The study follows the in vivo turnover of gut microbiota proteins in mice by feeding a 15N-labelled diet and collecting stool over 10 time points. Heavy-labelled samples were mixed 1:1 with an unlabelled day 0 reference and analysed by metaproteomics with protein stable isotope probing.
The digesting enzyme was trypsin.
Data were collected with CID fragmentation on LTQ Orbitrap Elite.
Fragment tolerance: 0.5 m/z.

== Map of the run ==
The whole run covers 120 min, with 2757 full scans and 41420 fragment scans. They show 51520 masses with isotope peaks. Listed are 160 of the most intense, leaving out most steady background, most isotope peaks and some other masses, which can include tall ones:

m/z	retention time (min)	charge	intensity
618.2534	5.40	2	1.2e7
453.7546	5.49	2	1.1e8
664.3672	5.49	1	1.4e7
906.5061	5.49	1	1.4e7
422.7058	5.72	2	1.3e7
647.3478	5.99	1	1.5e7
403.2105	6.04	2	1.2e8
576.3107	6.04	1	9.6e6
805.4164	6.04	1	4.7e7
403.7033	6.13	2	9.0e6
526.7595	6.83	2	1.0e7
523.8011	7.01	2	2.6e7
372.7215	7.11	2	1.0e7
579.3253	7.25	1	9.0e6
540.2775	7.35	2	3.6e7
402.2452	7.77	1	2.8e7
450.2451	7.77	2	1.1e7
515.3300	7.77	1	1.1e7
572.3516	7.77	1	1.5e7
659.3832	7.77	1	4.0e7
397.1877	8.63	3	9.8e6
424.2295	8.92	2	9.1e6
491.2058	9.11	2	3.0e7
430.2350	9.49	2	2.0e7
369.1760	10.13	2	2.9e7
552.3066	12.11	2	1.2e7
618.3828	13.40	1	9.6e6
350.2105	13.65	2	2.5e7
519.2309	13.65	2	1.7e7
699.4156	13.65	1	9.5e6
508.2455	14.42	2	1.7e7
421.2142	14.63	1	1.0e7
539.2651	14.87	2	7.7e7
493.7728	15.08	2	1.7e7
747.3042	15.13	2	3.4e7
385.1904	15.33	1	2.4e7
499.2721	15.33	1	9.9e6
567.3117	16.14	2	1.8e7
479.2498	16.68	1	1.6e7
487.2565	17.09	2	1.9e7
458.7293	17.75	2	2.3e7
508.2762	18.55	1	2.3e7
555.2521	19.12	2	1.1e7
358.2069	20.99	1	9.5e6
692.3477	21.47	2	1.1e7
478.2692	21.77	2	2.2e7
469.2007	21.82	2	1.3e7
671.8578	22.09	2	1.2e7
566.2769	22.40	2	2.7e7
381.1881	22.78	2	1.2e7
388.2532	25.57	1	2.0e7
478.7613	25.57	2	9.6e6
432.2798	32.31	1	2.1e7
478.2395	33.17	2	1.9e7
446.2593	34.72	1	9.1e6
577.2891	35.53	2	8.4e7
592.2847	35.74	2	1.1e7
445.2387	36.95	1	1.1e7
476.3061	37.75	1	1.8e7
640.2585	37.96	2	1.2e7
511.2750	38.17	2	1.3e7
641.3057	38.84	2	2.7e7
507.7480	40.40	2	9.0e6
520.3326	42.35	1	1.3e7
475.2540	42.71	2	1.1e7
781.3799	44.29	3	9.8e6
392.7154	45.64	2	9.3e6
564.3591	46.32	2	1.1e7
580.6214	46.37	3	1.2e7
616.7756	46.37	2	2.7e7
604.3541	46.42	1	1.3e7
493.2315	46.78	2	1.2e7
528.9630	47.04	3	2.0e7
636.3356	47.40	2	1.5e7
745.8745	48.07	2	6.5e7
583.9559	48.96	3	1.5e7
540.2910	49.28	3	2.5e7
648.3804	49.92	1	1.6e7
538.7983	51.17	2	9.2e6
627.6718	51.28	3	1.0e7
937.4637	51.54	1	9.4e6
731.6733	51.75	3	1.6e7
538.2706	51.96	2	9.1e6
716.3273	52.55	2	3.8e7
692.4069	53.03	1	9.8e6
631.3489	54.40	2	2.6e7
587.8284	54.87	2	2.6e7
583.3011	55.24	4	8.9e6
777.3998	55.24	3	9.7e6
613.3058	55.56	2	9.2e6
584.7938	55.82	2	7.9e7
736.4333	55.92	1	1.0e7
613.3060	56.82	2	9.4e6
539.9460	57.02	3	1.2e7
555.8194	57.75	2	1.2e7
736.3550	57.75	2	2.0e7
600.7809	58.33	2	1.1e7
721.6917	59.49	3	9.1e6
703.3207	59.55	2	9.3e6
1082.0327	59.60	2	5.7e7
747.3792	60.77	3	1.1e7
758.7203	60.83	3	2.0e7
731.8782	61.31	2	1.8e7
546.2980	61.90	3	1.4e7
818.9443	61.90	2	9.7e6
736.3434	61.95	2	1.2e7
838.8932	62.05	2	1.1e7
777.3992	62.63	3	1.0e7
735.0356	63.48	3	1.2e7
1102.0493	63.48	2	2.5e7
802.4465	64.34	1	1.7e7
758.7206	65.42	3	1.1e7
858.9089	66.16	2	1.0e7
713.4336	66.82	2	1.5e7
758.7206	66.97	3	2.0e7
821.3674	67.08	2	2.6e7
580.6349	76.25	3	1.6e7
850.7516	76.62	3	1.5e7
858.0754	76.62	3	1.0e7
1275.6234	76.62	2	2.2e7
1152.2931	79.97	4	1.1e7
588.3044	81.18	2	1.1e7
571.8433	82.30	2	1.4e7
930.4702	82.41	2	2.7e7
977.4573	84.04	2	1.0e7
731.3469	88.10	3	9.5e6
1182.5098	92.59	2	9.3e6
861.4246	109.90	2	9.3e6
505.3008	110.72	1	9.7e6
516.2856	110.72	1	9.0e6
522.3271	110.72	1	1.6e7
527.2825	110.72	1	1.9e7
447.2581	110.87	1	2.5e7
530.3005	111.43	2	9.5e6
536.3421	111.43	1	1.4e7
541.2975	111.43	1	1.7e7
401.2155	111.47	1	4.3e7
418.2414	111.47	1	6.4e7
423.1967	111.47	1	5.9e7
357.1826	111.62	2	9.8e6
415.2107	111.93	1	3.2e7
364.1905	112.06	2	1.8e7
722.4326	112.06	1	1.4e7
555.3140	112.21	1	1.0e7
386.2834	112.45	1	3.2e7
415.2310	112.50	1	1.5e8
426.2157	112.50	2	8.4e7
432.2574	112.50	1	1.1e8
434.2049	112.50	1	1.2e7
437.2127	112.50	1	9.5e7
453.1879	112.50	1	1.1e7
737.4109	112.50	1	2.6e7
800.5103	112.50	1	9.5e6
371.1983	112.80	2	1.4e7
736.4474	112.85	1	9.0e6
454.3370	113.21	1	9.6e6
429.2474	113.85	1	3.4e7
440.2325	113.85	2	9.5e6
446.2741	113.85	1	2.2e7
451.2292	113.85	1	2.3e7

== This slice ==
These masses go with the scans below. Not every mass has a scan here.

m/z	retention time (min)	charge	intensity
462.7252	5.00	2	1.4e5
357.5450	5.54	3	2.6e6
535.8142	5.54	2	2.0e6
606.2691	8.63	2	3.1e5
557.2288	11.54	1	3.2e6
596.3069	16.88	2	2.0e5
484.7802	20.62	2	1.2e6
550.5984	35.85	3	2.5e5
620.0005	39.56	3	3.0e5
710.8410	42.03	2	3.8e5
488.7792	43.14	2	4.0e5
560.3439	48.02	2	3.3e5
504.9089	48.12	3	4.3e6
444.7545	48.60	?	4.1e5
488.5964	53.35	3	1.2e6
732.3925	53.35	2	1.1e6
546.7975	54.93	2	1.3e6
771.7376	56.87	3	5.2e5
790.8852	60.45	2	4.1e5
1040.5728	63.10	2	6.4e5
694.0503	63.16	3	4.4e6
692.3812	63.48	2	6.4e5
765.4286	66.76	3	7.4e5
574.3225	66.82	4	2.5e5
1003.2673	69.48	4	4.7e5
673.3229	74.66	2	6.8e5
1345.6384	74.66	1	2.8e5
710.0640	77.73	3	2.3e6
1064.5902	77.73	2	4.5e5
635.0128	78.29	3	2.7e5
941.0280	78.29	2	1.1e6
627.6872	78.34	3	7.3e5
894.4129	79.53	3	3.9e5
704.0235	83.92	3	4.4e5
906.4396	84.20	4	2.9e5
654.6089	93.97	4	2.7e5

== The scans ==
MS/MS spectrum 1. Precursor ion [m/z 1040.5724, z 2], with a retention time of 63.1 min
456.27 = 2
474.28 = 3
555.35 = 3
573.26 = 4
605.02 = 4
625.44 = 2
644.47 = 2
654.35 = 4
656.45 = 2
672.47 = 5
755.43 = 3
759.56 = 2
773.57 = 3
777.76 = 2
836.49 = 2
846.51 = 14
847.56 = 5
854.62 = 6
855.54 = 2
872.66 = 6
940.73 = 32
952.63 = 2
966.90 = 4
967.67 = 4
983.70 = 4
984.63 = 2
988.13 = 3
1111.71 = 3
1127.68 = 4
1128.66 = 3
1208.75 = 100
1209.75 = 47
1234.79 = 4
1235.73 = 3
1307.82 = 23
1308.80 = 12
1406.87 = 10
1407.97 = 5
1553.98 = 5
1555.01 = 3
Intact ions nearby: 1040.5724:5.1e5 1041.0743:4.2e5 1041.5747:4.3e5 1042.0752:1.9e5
Interpretation: LSPGTAFVVPAGHPFVAVASR (90%)
Annotated peaks:
mz,ion
456.27,b5
605.02,y12++
656.45,b7-H2O
755.43,b8-H2O
773.57,b8
777.76,y15++
846.51,y8
847.56,y8 iso1
854.62,b9-H2O
872.66,b9
940.73,y19++
952.63,b10-NH3
983.70,y9
984.63,y9 iso1
1111.71,y11
1208.75,y12
1209.75,y12 iso1
1234.79,b13
1235.73,b13 iso1
1307.82,y13
1308.80,y13 iso1
1406.87,y14
1407.97,y14 iso1
1553.98,y15
1555.01,y15 iso1

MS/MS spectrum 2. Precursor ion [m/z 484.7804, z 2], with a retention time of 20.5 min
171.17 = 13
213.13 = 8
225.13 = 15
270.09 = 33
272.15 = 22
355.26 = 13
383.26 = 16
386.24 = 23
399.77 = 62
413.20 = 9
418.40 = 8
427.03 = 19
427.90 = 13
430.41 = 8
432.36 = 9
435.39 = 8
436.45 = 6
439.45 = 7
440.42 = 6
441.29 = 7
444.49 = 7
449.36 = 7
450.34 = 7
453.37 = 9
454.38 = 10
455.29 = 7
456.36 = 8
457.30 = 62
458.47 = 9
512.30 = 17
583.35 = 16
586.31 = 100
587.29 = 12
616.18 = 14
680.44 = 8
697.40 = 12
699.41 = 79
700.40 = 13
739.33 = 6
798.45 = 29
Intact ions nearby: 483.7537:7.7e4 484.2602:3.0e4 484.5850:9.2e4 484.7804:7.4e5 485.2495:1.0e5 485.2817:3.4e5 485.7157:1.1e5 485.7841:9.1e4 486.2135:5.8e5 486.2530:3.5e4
Interpretation: VAVLEANPR (99%)
Annotated peaks:
mz,ion
171.17,b2
270.09,b3
272.15,y2
355.26,a4
383.26,b4
386.24,y3
399.77,y7++
435.39,y8++
457.30,y4
458.47,y4 iso1
512.30,b5
583.35,b6
586.31,y5
587.29,y5 iso1
680.44,b7-NH3
697.40,b7
699.41,y6
700.40,y6 iso1
798.45,y7

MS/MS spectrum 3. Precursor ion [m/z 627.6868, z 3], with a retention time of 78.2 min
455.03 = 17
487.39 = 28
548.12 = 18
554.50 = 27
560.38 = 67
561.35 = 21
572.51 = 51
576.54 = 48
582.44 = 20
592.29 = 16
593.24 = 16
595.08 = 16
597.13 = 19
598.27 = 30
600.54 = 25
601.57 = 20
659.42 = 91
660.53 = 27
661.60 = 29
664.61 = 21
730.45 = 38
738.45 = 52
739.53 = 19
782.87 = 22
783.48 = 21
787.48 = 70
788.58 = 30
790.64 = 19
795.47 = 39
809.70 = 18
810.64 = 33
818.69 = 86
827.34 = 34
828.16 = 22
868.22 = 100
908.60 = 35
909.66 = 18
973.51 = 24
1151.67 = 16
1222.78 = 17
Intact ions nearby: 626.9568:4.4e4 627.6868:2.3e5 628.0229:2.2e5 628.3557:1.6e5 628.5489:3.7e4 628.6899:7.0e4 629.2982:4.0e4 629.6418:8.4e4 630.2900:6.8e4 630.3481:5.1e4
Interpretation: IGIAAQALGLGEGAVNEAVK (90%)
Annotated peaks:
mz,ion
455.03,b10++
487.39,y10++
548.12,b12++
554.50,b6
560.38,y5
561.35,y5 iso1
572.51,y12++
576.54,b13++
659.42,y6
660.53,y6 iso1
661.60,b15++
664.61,y14++
730.45,y7
738.45,b8
739.53,b8 iso1
782.87,b17++
787.48,y8
788.58,y8 iso1
790.64,y17-H2O++
795.47,b9
809.70,b18-H2O++
818.69,b18++
868.22,b19++
908.60,b10
909.66,b10 iso1
973.51,y10
1151.67,b13
1222.78,b14

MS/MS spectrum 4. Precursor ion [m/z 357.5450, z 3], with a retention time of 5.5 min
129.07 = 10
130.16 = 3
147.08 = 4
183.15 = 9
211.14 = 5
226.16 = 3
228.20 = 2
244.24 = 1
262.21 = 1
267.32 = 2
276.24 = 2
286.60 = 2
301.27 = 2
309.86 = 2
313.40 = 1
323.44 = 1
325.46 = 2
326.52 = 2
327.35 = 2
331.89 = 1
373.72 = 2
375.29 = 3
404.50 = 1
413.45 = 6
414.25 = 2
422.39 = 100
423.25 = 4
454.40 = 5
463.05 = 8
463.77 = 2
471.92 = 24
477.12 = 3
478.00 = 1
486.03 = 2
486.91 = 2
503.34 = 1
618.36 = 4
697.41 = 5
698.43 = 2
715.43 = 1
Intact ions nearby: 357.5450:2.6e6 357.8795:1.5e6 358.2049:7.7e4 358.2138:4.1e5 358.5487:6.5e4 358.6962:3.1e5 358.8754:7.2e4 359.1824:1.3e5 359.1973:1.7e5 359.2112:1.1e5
Interpretation: KVPKDQIDK (99%)
Annotated peaks:
mz,ion
129.07,y1-H2O
147.08,y1
211.14,b2-NH3
375.29,y3
413.45,y7-H2O++
422.39,y7++
463.05,b8++ or y8-H2O++
471.92,y8++
618.36,y5

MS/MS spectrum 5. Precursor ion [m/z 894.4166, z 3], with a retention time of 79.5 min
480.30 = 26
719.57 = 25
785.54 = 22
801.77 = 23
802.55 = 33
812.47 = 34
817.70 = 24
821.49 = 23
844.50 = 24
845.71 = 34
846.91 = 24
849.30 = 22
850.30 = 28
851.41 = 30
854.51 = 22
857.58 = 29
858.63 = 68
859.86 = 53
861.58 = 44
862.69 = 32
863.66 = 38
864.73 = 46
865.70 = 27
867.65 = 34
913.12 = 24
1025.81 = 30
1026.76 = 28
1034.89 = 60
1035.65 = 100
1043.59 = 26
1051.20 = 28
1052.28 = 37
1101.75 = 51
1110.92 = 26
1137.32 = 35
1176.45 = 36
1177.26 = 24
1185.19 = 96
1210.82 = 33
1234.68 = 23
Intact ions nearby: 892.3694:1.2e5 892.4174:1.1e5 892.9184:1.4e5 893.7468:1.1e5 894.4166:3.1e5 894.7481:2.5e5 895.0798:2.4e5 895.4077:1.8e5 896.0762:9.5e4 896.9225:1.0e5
Interpretation: NVVN(deam)GQPFSNWWDNNSNQVAFSR (55%); else N(deam)VVNGQPFSNWWDNNSNQVAFSR (5%); else NVVNGQ(deam)PFSNWWDNNSNQVAFSR (5%); else NVVNGQPFSNWWDNNSNQVAFSR via the M+1 peak (5%); else none of these (30%)
Annotated peaks under the best match:
mz,ion
480.30,y4
719.57,y12++
812.47,y13++
821.49,y7
857.58,b8
913.12,y15++
1034.89,y17++
1052.28,b18++
1101.75,b19++
1137.32,b20++
1185.19,y20++
1210.82,b21++
1234.68,y21++

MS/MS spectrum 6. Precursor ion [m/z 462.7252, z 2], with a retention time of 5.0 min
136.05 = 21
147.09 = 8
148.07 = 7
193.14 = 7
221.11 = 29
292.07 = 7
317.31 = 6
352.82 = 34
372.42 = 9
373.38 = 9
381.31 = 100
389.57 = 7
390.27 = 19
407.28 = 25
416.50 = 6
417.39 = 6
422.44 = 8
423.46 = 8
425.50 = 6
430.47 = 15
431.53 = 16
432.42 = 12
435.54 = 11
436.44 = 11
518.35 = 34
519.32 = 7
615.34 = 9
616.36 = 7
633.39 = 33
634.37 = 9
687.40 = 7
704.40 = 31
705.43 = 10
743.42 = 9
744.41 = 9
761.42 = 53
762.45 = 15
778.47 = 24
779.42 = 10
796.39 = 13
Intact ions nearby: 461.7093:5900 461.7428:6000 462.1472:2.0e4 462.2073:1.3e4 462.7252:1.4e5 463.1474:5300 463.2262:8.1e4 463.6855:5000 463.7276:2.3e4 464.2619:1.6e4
Interpretation: YGADKNEK (99%)
Annotated peaks:
mz,ion
147.09,y1
193.14,a2
221.11,b2
292.07,b3
317.31,y5++
352.82,y6++
381.31,y7++
390.27,y3
407.28,b4
518.35,y4
519.32,y4 iso1
615.34,y5-H2O
633.39,y5
634.37,y5 iso1
687.40,y6-NH3
704.40,y6
705.43,y6 iso1
743.42,y7-H2O
761.42,y7
762.45,y7 iso1
778.47,b7
779.42,b7 iso1

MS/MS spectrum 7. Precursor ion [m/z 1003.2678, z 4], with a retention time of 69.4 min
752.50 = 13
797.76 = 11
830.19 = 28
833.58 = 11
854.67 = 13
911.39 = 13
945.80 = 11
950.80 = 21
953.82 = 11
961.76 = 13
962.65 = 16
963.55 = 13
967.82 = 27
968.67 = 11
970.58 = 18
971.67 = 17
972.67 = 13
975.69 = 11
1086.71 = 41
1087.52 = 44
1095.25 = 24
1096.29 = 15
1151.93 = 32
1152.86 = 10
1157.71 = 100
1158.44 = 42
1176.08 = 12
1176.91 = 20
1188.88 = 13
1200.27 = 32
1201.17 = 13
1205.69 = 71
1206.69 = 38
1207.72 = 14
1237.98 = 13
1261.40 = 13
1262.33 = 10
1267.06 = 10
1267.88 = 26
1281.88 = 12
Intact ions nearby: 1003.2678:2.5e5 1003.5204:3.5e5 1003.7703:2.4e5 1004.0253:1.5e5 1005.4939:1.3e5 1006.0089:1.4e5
Interpretation: LNALKPDNRIESEGGLIETWNPNNKPFQC(cam)AGVALSR via the M+1 peak (80%); else none of these (20%)
Annotated peaks:
mz,ion
752.50,b7
830.19,y15++
833.58,y8
854.67,b16++
975.69,b18++
1086.71,y29+++
1095.25,y19++
1151.93,y20++
1157.71,y31+++
1176.08,b21++
1200.27,y32+++
1205.69,y11
1206.69,y11 iso1
1237.98,y33+++
1281.88,b23++

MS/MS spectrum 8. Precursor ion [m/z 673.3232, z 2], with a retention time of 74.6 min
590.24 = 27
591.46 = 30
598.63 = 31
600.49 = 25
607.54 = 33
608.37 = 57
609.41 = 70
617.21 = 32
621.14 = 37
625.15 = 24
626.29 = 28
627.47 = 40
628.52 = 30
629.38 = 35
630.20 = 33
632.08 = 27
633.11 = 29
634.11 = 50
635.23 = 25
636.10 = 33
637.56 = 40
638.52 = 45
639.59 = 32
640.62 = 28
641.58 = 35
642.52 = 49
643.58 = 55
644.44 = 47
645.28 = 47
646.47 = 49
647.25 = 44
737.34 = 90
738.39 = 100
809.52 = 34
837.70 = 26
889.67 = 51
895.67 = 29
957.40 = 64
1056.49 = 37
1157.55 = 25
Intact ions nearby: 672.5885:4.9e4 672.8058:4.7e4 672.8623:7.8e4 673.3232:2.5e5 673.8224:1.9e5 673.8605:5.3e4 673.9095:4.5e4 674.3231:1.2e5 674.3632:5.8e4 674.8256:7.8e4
Interpretation: YLEMAEGYVTGI (99%)
Annotated peaks:
mz,ion
590.24,b5-H2O
608.37,b5
609.41,y6
737.34,b6
738.39,y7
809.52,y8
957.40,b8
1056.49,b9
1157.55,b10

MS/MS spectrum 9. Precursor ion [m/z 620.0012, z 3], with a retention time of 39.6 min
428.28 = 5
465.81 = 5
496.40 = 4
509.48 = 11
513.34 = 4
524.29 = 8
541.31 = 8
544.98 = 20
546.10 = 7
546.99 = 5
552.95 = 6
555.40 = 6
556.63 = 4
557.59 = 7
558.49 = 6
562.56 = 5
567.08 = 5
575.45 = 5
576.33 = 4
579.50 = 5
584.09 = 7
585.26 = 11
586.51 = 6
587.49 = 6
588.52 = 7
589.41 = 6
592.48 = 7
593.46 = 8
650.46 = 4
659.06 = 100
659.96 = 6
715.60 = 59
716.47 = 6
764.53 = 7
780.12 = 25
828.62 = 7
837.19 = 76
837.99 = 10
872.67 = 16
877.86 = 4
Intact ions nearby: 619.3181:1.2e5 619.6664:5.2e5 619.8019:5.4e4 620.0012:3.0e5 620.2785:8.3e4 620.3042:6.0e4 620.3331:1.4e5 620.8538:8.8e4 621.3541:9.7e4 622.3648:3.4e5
Interpretation: LANEILDAANNTGASVKR via the M+1 peak (90%)
Annotated peaks:
mz,ion
428.28,b4
509.48,y10++
541.31,b5
544.98,y11++
659.06,y13++
715.60,y14++
780.12,y15++
837.19,y16++
872.67,y17++

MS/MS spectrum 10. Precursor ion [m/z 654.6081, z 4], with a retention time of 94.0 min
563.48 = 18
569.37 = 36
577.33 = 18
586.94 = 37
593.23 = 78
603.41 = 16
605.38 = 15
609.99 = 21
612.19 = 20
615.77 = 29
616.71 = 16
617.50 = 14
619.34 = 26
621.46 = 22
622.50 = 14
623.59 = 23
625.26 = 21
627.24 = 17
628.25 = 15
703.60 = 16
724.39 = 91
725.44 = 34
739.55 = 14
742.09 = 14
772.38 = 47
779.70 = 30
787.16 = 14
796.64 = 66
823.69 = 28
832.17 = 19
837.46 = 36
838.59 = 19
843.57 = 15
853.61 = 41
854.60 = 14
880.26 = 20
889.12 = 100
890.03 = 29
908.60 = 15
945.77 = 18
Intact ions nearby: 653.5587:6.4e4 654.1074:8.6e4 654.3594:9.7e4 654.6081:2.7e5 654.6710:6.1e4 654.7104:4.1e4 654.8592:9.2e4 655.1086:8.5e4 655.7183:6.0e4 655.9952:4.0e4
Interpretation: LWSPNRVDKIDAPVNAIFWIMK via the M+2 peak (98%)
Annotated peaks:
mz,ion
569.37,b15+++
577.33,y4
593.23,b16+++
605.38,b10++
724.39,y5
725.44,y5 iso1
772.38,y20+++
796.64,b14++
823.69,y14++
837.46,y6
838.59,y6 iso1
853.61,b15++ or b7
889.12,b16++
908.60,y7
945.77,b17++

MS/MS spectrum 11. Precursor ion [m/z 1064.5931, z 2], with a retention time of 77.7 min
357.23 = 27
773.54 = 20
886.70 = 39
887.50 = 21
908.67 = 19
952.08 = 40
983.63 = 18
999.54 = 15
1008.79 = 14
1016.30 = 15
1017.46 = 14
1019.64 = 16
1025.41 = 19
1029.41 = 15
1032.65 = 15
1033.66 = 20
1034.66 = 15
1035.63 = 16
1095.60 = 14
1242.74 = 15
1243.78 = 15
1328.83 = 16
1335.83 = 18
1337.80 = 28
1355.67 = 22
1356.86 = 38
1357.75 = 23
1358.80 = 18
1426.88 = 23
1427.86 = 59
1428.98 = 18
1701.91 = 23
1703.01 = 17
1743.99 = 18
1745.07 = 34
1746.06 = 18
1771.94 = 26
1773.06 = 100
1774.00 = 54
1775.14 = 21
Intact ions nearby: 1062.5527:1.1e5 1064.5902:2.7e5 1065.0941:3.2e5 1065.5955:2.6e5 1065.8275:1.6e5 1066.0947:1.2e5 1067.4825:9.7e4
Interpretation: IISFGPRPLNFLAC(cam)NAPIK (90%)
Annotated peaks:
mz,ion
357.23,y3
773.54,y7
886.70,y8 or b16++
1033.66,y9
1034.66,y9 iso1
1095.60,b10
1242.74,b11
1337.80,b12-H2O
1355.67,b12
1426.88,b13
1743.99,a16
1771.94,b16

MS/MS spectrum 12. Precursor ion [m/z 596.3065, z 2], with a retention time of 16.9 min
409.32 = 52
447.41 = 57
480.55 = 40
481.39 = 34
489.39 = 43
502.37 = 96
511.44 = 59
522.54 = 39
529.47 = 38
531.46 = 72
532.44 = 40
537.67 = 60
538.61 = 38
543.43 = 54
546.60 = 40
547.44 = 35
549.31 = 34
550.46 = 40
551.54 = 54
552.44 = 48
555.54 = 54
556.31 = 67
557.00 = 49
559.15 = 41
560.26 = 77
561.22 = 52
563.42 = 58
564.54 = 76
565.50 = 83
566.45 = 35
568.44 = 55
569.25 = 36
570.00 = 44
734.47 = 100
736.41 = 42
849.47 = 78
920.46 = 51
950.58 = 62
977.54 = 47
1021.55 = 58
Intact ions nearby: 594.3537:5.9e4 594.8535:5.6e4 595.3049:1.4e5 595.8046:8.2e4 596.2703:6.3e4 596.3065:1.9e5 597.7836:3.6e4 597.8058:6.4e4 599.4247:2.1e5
Interpretation: VAATDGVMAQTK (99%)
Annotated peaks:
mz,ion
447.41,y4
511.44,y10++
734.47,y7
849.47,y8
950.58,y9
1021.55,y10

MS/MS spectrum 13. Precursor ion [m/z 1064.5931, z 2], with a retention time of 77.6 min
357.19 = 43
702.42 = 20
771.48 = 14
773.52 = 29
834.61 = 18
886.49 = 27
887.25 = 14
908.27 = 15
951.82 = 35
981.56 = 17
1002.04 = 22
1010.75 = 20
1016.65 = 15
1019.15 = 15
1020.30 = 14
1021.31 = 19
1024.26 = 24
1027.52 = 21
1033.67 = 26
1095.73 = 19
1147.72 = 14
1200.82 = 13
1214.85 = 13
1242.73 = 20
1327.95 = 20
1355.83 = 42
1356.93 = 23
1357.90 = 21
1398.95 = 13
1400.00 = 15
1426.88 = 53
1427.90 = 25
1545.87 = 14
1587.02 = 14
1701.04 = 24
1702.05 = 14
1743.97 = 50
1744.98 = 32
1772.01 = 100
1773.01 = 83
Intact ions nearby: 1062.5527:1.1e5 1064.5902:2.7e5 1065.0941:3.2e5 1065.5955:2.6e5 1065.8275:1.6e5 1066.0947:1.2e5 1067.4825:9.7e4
The same precursor as scan 11 and at about the same time. Shared peaks include that scan's b10, b11, b12, b13, b16, y3, y7 and y9.
Interpretation: IISFGPRPLNFLAC(cam)NAPIK (99%)
Annotated peaks:
mz,ion
357.19,y3
702.42,y6
771.48,b7
773.52,y7
834.61,y15++
886.49,y8
908.27,y16++
951.82,y17++
981.56,b9
1016.65,y9-NH3
1033.67,y9
1095.73,b10
1147.72,y10
1242.73,b11
1355.83,b12
1356.93,b12 iso1
1426.88,b13
1427.90,b13 iso1
1587.02,b14
1701.04,b15
1702.05,b15 iso1
1743.97,a16
1772.01,b16
1773.01,b16 iso1

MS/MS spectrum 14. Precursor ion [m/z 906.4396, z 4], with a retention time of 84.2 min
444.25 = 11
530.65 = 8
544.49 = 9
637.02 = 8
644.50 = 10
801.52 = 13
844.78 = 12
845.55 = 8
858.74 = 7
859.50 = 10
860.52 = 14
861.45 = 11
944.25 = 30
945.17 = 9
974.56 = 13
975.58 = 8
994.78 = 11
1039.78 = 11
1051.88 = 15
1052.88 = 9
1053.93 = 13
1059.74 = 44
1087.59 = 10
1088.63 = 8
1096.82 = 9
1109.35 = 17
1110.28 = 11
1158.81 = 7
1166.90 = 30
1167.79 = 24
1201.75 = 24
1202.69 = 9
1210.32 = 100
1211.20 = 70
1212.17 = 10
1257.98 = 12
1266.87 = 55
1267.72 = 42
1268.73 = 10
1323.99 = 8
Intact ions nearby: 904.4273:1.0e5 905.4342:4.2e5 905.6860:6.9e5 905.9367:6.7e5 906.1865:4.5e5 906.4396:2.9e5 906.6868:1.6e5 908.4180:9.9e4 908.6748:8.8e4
Interpretation: YLVYIC(cam)FQNGEEEEENDTVSSLIVMRLADGK via the M+1 peak (40%); else LEEEVTADIKDDGTSLISKTM(ox)VEEEENLIEAR (10%); else YLVYIC(cam)FQNGEEEEEN(deam)DTVSSLIVMRLADGK (5%); else none of these (45%)
Annotated peaks under the best match:
mz,ion
544.49,b8++
1053.93,y19++
1087.59,b8
1088.63,b8 iso1
1166.90,b19++
1201.75,b9 or b20-H2O++
1210.32,b20++

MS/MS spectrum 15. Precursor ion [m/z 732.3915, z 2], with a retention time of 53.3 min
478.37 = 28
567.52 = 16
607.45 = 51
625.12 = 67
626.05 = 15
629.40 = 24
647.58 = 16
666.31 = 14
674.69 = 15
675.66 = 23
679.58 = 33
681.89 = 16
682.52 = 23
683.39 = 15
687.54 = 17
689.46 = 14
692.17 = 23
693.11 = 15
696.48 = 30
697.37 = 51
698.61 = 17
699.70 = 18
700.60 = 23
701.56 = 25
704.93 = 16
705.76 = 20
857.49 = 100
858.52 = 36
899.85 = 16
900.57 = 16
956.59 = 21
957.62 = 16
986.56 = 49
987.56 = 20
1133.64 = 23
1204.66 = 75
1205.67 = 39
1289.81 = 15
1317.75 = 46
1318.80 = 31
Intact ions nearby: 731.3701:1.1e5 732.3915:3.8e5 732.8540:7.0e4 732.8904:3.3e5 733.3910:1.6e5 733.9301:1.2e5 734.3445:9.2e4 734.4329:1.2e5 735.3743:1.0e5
Interpretation: LTREELDEFALK (99%)
Annotated peaks:
mz,ion
478.37,y4
567.52,b9++
607.45,y5
629.40,b5
857.49,b7
858.52,b7 iso1
986.56,b8
987.56,b8 iso1
1133.64,b9
1204.66,b10
1205.67,b10 iso1
1317.75,b11
1318.80,b11 iso1

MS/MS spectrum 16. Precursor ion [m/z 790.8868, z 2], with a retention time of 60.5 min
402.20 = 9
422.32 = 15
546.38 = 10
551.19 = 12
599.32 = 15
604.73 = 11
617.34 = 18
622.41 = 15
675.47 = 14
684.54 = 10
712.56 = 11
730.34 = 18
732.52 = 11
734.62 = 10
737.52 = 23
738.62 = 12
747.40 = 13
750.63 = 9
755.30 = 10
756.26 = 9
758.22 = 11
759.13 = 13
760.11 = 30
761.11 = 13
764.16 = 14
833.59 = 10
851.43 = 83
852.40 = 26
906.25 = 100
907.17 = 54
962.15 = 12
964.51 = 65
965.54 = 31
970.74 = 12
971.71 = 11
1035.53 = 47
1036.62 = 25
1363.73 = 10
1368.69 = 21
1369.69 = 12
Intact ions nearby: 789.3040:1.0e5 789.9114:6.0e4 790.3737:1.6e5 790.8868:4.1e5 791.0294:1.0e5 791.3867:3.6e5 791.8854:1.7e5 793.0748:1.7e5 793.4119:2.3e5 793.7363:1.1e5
Interpretation: VLSEMAVNDAEGFAK (99%)
Annotated peaks:
mz,ion
422.32,y4
622.41,y6
730.34,b7
732.52,y14-H2O++
737.52,y7
738.62,y7 iso1
851.43,y8
852.40,y8 iso1
1363.73,b13
1368.69,y13
1369.69,y13 iso1

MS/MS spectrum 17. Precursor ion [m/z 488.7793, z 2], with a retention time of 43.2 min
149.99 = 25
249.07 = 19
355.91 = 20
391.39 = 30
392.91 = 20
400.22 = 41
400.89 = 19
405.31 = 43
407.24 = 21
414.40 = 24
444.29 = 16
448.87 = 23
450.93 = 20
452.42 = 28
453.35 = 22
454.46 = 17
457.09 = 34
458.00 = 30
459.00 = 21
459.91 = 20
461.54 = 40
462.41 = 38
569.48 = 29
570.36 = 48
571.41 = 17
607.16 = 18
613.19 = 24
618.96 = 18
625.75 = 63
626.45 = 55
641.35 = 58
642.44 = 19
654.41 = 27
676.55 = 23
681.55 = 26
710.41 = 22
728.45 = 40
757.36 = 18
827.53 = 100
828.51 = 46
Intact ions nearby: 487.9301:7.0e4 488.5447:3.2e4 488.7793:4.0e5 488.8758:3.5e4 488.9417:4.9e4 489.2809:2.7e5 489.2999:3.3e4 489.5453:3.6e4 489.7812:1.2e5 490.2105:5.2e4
Interpretation: LKGASLASVM (99%)
Annotated peaks:
mz,ion
149.99,y1
249.07,y2
407.24,y4
414.40,b9++
570.36,b6
571.41,b6 iso1
607.16,y6
641.35,b7
642.44,b7 iso1
710.41,b8-H2O
728.45,b8
827.53,b9
828.51,b9 iso1

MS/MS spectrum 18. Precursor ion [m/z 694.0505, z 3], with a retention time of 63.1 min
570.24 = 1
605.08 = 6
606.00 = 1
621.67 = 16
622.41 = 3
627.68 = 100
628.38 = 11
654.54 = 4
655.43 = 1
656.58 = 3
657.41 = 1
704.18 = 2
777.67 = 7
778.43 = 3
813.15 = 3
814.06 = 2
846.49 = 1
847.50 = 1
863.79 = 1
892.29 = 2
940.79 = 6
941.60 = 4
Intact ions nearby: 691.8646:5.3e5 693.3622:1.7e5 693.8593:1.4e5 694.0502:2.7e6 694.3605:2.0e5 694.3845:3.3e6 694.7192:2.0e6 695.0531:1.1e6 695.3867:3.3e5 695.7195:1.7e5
Same neutral mass as scan 1, at another charge and at about the same time. Shared peaks include scan 1's y12++, y15++ and y19++.
Interpretation: LSPGTAFVVPAGHPFVAVASR (90%)
Annotated peaks:
mz,ion
605.08,y12++
621.67,y19-H2O+++ or y19-NH3+++
627.68,y19+++
654.54,y13++
704.18,y14++
777.67,y15++
813.15,y16++
940.79,y19++

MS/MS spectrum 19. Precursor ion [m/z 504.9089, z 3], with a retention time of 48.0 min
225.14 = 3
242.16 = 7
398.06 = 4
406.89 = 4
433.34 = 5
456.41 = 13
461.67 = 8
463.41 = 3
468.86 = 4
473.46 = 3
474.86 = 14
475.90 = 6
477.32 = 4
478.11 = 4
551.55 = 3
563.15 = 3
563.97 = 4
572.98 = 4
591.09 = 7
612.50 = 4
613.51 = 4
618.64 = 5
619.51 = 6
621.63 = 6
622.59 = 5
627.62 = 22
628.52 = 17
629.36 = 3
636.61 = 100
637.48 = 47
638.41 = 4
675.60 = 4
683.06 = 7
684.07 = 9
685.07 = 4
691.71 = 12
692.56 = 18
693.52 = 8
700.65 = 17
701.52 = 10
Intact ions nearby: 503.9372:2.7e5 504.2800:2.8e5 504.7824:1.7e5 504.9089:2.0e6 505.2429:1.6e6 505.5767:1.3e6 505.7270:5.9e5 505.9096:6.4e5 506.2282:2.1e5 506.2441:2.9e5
Interpretation: no peptide assigned

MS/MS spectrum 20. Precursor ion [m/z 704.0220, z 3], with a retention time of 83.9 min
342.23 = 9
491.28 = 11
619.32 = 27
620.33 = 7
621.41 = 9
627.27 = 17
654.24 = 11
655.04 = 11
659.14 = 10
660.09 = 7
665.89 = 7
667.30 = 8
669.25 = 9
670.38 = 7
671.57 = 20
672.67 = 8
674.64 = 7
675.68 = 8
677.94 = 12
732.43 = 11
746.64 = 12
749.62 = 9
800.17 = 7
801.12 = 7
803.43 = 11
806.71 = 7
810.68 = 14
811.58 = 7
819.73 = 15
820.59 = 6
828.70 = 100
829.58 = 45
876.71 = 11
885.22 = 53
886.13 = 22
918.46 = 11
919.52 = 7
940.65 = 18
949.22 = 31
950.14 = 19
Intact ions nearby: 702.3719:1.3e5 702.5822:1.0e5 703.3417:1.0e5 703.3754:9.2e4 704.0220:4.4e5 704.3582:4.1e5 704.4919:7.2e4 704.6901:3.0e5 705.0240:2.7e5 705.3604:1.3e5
Interpretation: VNQIGTLTETLDAIQMANR + a sodium ion in place of a proton (+21.982 Da) (site open) (90%)
Annotated peaks:
mz,ion
342.23,b3
491.28,y4
619.32,y5
620.33,y5 iso1
654.24,b12++
732.43,y6
746.64,b14++
749.62,y13++
800.17,y14++
803.43,y7
810.68,b15++
828.70,y15++
885.22,y16++
918.46,y8
919.52,y8 iso1
949.22,y17++

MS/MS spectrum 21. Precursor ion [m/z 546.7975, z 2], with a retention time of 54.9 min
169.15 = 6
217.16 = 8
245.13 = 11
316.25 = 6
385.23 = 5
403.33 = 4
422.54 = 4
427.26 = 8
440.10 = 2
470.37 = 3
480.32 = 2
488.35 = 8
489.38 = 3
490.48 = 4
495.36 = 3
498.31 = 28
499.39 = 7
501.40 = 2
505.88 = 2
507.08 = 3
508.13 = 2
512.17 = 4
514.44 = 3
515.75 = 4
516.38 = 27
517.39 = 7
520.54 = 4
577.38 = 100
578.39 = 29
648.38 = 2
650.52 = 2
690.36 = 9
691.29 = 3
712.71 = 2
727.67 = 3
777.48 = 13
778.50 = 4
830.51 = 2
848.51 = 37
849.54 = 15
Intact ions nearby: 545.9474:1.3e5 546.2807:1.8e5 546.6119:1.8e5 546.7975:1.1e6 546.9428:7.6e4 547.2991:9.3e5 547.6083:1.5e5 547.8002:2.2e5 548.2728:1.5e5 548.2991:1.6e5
Interpretation: LMASIPFASR (99%)
Annotated peaks:
mz,ion
217.16,a2
245.13,b2
385.23,b4-H2O
403.33,b4
480.32,y4
488.35,a5
490.48,y9++
498.31,b5-H2O
499.39,b5-H2O iso1
516.38,b5
517.39,b5 iso1
577.38,y5
578.39,y5 iso1
690.36,y6
691.29,y6 iso1
777.48,y7
778.50,y7 iso1
830.51,y8-H2O
848.51,y8
849.54,y8 iso1

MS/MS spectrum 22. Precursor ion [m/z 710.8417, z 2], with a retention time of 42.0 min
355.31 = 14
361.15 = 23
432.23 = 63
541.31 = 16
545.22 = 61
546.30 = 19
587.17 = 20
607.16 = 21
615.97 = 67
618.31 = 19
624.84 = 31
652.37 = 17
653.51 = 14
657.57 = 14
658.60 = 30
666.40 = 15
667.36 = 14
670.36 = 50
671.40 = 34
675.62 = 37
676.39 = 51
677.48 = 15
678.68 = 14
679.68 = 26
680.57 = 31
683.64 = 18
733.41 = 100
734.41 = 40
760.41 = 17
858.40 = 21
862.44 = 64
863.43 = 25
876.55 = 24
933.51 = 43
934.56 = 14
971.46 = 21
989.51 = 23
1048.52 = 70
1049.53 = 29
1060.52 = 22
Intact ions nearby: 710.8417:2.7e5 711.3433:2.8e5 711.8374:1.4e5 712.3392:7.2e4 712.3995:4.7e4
Interpretation: ATTVDAEGMIAEGR (99%)
Annotated peaks:
mz,ion
355.31,b4-H2O
361.15,y3
432.23,y4
541.31,b6-H2O
545.22,y5
546.30,y5 iso1
624.84,y12++
670.36,b7-H2O
675.62,y13++
676.39,y6
677.48,y6 iso1
733.41,y7
734.41,y7 iso1
858.40,b9-H2O
862.44,y8
863.43,y8 iso1
876.55,b9
933.51,y9
934.56,y9 iso1
971.46,b10-H2O
989.51,b10
1048.52,y10
1049.53,y10 iso1
1060.52,b11

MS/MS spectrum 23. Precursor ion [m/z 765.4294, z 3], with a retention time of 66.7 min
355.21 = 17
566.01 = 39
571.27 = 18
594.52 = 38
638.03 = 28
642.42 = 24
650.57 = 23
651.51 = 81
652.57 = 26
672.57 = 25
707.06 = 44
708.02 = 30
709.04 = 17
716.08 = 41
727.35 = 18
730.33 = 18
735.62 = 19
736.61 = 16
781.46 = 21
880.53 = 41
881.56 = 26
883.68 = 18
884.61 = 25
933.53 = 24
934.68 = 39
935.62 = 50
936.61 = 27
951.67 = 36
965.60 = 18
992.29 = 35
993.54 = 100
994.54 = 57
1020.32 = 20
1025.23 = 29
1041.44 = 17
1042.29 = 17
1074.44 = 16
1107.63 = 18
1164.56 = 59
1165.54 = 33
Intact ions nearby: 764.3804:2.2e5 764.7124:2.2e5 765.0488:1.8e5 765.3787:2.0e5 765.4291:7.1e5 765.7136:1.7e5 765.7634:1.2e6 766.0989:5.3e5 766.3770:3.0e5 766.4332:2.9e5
Interpretation: RLPGFPIVLHGSSSVPQEFVK (99%)
Annotated peaks:
mz,ion
566.01,b10++
571.27,b5
594.52,b11++
638.03,b12++
642.42,y12-H2O++
651.51,y12++
672.57,b13-H2O++
730.33,y6-NH3
781.46,b7
880.53,b8
881.56,b8 iso1
933.53,y8
951.67,b18++
965.60,a9
993.54,b9
994.54,b9 iso1
1025.23,b19++
1074.44,b20++
1107.63,y10
1164.56,y11
1165.54,y11 iso1

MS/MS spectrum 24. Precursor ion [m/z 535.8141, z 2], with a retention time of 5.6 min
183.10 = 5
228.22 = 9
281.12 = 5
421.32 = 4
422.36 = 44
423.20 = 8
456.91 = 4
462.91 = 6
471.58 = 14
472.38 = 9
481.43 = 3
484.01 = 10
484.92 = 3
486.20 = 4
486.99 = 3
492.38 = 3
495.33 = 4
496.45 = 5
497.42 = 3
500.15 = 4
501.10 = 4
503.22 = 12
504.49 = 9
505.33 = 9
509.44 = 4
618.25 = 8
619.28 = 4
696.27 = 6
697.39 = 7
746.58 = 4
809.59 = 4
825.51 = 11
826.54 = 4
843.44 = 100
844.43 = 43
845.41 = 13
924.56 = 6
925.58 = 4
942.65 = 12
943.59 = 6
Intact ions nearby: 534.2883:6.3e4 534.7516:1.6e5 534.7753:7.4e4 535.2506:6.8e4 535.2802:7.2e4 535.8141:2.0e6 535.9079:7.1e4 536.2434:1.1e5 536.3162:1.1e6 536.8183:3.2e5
Same neutral mass as scan 4, at another charge and at about the same time. Shared peaks include that scan's y5, y7++ and y8++.
Interpretation: KVPKDQIDK (99%)
Annotated peaks:
mz,ion
228.22,b2
422.36,y7++
471.58,y8++
486.20,y4-NH3
503.22,y4
618.25,y5
619.28,y5 iso1
696.27,b6
746.58,y6
809.59,b7
825.51,y7-H2O
843.44,y7
844.43,y7 iso1
942.65,y8
943.59,y8 iso1

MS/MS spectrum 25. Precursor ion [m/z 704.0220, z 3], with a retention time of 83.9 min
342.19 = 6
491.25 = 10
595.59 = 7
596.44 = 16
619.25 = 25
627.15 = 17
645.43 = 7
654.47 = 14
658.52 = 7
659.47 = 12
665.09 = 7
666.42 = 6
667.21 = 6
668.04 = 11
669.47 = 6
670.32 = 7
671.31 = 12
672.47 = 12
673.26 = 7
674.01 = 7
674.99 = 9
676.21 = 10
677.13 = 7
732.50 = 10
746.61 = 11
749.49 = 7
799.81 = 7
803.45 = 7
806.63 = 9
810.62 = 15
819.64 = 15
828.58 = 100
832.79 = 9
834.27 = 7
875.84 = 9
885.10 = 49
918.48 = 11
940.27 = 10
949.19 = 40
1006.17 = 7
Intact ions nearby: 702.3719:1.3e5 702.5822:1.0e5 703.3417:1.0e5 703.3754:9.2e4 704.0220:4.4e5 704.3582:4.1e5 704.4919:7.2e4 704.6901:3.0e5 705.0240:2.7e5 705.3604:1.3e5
Same precursor as scan 20 and at about the same time. A modification may sit on another residue here, which would move the fragments between the two sites. The peaks in common include scan 20's y5, y6, y7, y13++, y14++, y15++, y16++ and y17++.
Interpretation: VNQIGTLTETLDAIQMANR plus a sodium ion in place of a proton (+21.982 Da), site not determined (90%)
Annotated peaks:
mz,ion
491.25,y4
619.25,y5
645.43,b12-H2O++
654.47,b12++
732.50,y6
746.61,b14++
749.49,y13++
799.81,y14++
803.45,y7
810.62,b15++
828.58,y15++
875.84,b16++ or y16-H2O++
885.10,y16++
940.27,y8
949.19,y17++
1006.17,y18++

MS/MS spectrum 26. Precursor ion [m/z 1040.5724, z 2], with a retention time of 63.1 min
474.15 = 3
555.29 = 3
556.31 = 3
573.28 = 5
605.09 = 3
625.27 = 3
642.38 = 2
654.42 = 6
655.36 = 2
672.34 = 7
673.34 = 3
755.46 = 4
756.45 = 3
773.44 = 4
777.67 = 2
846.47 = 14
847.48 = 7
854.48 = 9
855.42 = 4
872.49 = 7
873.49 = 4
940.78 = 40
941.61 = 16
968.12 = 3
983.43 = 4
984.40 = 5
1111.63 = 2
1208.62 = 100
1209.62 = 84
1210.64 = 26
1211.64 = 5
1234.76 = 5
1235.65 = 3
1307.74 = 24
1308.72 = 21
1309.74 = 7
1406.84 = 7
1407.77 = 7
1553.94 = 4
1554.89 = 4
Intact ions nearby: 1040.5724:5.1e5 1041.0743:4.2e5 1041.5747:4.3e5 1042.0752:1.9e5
Same precursor as scan 1 and at about the same time. Shared peaks include scan 1's y11, y12, y12++, y13, y14, y15, y15++ and y19++.
Interpretation: LSPGTAFVVPAGHPFVAVASR (90%)
Annotated peaks:
mz,ion
605.09,y12++
654.42,y13++
755.46,b8-H2O
773.44,b8
777.67,y15++
846.47,y8
847.48,y8 iso1
854.48,b9-H2O
855.42,b9-H2O iso1
872.49,b9
873.49,b9 iso1
940.78,y19++
983.43,y9
1111.63,y11
1208.62,y12
1209.62,y12 iso1
1234.76,b13
1235.65,b13 iso1
1307.74,y13
1308.72,y13 iso1
1406.84,y14
1407.77,y14 iso1
1553.94,y15
1554.89,y15 iso1

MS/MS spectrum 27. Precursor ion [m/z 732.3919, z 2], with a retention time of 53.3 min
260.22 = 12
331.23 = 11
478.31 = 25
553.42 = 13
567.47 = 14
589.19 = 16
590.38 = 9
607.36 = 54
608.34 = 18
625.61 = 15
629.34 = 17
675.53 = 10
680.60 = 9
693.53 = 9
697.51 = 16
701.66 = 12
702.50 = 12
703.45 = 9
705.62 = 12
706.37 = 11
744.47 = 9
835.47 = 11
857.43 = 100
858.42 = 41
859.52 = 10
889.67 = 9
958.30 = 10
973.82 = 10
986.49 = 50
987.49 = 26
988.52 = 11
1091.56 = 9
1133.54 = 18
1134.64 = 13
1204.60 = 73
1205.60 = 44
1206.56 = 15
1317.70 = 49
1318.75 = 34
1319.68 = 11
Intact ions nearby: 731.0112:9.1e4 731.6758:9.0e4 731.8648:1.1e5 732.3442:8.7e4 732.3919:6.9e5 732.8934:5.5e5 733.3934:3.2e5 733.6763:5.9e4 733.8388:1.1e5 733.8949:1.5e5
The same precursor as scan 15 and at about the same time. Recurring here: that scan's b7, b8, b9, b9++, b10, b11, y4 and y5.
Interpretation: LTREELDEFALK (99%)
Annotated peaks:
mz,ion
260.22,y2
331.23,y3
478.31,y4
567.47,b9++
607.36,y5
608.34,y5 iso1
625.61,y10++
629.34,b5
835.47,y7
857.43,b7
858.42,b7 iso1
986.49,b8
987.49,b8 iso1
1133.54,b9
1134.64,b9 iso1
1204.60,b10
1205.60,b10 iso1
1317.70,b11
1318.75,b11 iso1

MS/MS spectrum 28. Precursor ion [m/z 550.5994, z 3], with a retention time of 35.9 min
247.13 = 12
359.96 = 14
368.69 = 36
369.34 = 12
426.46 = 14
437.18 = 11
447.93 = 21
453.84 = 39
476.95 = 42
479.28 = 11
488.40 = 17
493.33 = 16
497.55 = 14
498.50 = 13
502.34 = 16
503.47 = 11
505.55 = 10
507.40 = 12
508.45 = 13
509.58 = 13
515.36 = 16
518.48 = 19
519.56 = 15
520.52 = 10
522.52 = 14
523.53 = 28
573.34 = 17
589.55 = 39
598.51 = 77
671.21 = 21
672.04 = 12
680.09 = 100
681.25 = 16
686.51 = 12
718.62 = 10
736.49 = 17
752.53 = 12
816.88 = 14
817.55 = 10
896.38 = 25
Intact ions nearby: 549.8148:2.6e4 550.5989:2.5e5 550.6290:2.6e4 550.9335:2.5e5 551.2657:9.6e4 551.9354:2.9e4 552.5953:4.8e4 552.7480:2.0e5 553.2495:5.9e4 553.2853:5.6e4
Interpretation: QYYNETDFTVNKK (99%)
Annotated peaks:
mz,ion
368.69,y6++
426.46,y7++
437.18,b3-H2O
453.84,y11+++
476.95,y8++
488.40,y4
522.52,b8-H2O++
589.55,y5
598.51,y10++
680.09,y11++
736.49,y6
752.53,b12++ or y12-H2O++

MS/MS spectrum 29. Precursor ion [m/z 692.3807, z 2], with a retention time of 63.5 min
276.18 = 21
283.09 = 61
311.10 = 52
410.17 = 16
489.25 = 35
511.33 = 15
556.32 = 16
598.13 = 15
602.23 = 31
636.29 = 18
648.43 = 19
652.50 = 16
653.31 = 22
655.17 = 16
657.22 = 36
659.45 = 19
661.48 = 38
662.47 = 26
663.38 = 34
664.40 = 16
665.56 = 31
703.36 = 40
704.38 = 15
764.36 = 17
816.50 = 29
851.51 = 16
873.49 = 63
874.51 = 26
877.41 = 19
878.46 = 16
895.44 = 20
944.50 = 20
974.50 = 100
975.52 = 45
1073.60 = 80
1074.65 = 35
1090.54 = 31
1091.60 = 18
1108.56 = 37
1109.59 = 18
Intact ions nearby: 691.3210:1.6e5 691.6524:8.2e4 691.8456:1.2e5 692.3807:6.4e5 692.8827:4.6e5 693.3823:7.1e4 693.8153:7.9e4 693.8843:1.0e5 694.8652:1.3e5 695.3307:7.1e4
Interpretation: YFVTGLTIGGVKE (99%)
Annotated peaks:
mz,ion
276.18,y2
283.09,a2
311.10,b2
410.17,b3
489.25,y5
511.33,b4
602.23,y6
653.31,a6
703.36,y7
704.38,y7 iso1
764.36,b7-H2O
816.50,y8
873.49,y9
874.51,y9 iso1
877.41,b8-H2O
895.44,b8
974.50,y10
975.52,y10 iso1
1073.60,y11
1074.65,y11 iso1
1090.54,b11-H2O
1091.60,b11-H2O iso1
1108.56,b11
1109.59,b11 iso1

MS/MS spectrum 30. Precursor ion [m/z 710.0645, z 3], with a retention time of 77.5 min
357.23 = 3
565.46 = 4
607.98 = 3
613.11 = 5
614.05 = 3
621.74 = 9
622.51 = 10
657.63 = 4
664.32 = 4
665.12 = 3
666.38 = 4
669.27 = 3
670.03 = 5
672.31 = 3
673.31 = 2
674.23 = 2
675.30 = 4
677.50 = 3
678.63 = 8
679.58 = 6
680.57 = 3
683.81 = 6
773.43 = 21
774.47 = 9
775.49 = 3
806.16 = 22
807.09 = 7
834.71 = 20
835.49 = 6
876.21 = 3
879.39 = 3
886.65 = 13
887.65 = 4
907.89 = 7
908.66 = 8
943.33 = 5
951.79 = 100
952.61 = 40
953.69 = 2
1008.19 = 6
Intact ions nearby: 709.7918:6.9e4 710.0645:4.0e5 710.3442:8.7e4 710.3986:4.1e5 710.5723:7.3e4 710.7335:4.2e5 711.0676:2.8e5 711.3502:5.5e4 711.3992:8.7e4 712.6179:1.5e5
Same neutral mass as scan 13, at another charge and at about the same time. The peaks in common include that scan's y3, y7, y15++, y16++ and y17++.
Interpretation: IISFGPRPLNFLAC(cam)NAPIK (99%)
Annotated peaks:
mz,ion
357.23,y3
621.74,b11++
678.63,b12++
773.43,y7
774.47,y7 iso1
806.16,y14++
834.71,y15++
886.65,b16++ or y8
907.89,y16++
951.79,y17++
1008.19,y18++

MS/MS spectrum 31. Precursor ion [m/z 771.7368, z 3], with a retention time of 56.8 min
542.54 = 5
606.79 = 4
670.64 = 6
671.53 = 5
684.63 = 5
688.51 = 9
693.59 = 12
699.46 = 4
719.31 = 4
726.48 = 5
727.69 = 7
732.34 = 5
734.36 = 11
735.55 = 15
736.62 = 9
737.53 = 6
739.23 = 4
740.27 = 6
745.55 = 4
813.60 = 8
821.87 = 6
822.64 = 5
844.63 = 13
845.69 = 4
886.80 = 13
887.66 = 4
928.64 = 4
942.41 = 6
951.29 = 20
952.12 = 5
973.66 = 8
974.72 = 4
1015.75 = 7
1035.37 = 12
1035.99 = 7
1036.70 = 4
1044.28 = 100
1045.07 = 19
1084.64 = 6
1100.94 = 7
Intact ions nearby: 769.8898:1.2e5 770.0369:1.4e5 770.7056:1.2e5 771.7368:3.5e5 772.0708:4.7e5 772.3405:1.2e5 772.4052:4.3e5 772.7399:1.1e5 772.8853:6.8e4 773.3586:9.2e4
Interpretation: LLGEEEEQRQQEGVIVELSK (99%)
Annotated peaks:
mz,ion
688.51,y6
693.59,y12++
734.36,y19+++
735.55,b12++
813.60,b14++
844.63,y8
845.69,y8 iso1
886.80,y15++
928.64,b8
951.29,y16++
973.66,y9
974.72,y9 iso1
1015.75,y17++
1044.28,y18++

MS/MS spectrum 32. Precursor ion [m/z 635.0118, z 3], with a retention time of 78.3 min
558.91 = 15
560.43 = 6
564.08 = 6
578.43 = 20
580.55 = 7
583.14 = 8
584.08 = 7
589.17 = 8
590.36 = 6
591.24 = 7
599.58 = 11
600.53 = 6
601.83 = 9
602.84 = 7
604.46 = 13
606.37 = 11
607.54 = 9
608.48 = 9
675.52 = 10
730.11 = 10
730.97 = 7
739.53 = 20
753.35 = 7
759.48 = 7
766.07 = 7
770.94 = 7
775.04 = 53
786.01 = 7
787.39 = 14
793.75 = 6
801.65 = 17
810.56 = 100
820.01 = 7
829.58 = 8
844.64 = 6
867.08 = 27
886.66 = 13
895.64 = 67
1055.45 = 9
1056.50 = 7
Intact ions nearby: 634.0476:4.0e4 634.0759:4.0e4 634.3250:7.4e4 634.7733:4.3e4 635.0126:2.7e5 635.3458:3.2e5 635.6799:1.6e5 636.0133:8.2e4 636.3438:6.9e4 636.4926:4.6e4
Against scan 3, this peptide measures about 21.98 Da heavier. Shared peaks include that scan's y5 and y8. Moved by the same mass, divided by the ion's charge: scan 3's b12++ to 558.91, b18++ to 829.58, y12++ to 583.14, y14++ to 675.52.
Interpretation: IGIAAQALGLGEGAVNEAVK, carrying a sodium ion in place of a proton (+21.982 Da) at an undetermined site (90%)
Annotated peaks:
mz,ion
558.91,b12++
560.43,y5
578.43,b13-H2O++
583.14,y12++
675.52,y14++
739.53,y15++
775.04,y16++
787.39,y8
801.65,y17-H2O++
810.56,y17++
829.58,b18++
867.08,y18++
886.66,y19-H2O++
895.64,y19++

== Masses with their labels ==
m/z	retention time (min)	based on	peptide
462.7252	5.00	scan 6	YGADKNEK
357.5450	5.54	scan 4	KVPKDQIDK
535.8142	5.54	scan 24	KVPKDQIDK
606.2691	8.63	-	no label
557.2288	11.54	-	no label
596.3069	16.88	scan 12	VAATDGVMAQTK
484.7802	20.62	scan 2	VAVLEANPR
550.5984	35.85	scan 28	QYYNETDFTVNKK
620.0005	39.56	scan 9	LANEILDAANNTGASVKR via the M+1 peak
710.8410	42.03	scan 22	ATTVDAEGMIAEGR
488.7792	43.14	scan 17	LKGASLASVM
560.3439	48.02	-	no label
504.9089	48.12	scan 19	no label
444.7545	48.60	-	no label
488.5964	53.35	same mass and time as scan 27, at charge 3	LTREELDEFALK
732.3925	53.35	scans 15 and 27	LTREELDEFALK
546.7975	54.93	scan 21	LMASIPFASR
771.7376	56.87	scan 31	LLGEEEEQRQQEGVIVELSK
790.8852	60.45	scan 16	VLSEMAVNDAEGFAK
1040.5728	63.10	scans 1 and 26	LSPGTAFVVPAGHPFVAVASR
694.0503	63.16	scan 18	LSPGTAFVVPAGHPFVAVASR
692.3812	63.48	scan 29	YFVTGLTIGGVKE
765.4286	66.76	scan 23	RLPGFPIVLHGSSSVPQEFVK
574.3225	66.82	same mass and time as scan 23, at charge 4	RLPGFPIVLHGSSSVPQEFVK
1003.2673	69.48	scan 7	LNALKPDNRIESEGGLIETWNPNNKPFQC(cam)AGVALSR via the M+1 peak (uncertain)
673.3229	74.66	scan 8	YLEMAEGYVTGI
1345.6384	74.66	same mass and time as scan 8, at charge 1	YLEMAEGYVTGI
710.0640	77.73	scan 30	IISFGPRPLNFLAC(cam)NAPIK
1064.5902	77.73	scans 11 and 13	IISFGPRPLNFLAC(cam)NAPIK
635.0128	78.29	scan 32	IGIAAQALGLGEGAVNEAVK with a sodium ion in place of a proton (+21.982 Da); the site is not settled
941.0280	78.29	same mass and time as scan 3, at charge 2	IGIAAQALGLGEGAVNEAVK
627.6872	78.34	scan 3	IGIAAQALGLGEGAVNEAVK
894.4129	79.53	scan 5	NVVN(deam)GQPFSNWWDNNSNQVAFSR (uncertain)
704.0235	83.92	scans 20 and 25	VNQIGTLTETLDAIQMANR with a sodium ion in place of a proton (+21.982 Da) (unlocalised)
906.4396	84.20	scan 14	YLVYIC(cam)FQNGEEEEENDTVSSLIVMRLADGK via the M+1 peak (only a guess)
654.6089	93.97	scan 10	LWSPNRVDKIDAPVNAIFWIMK via the M+2 peak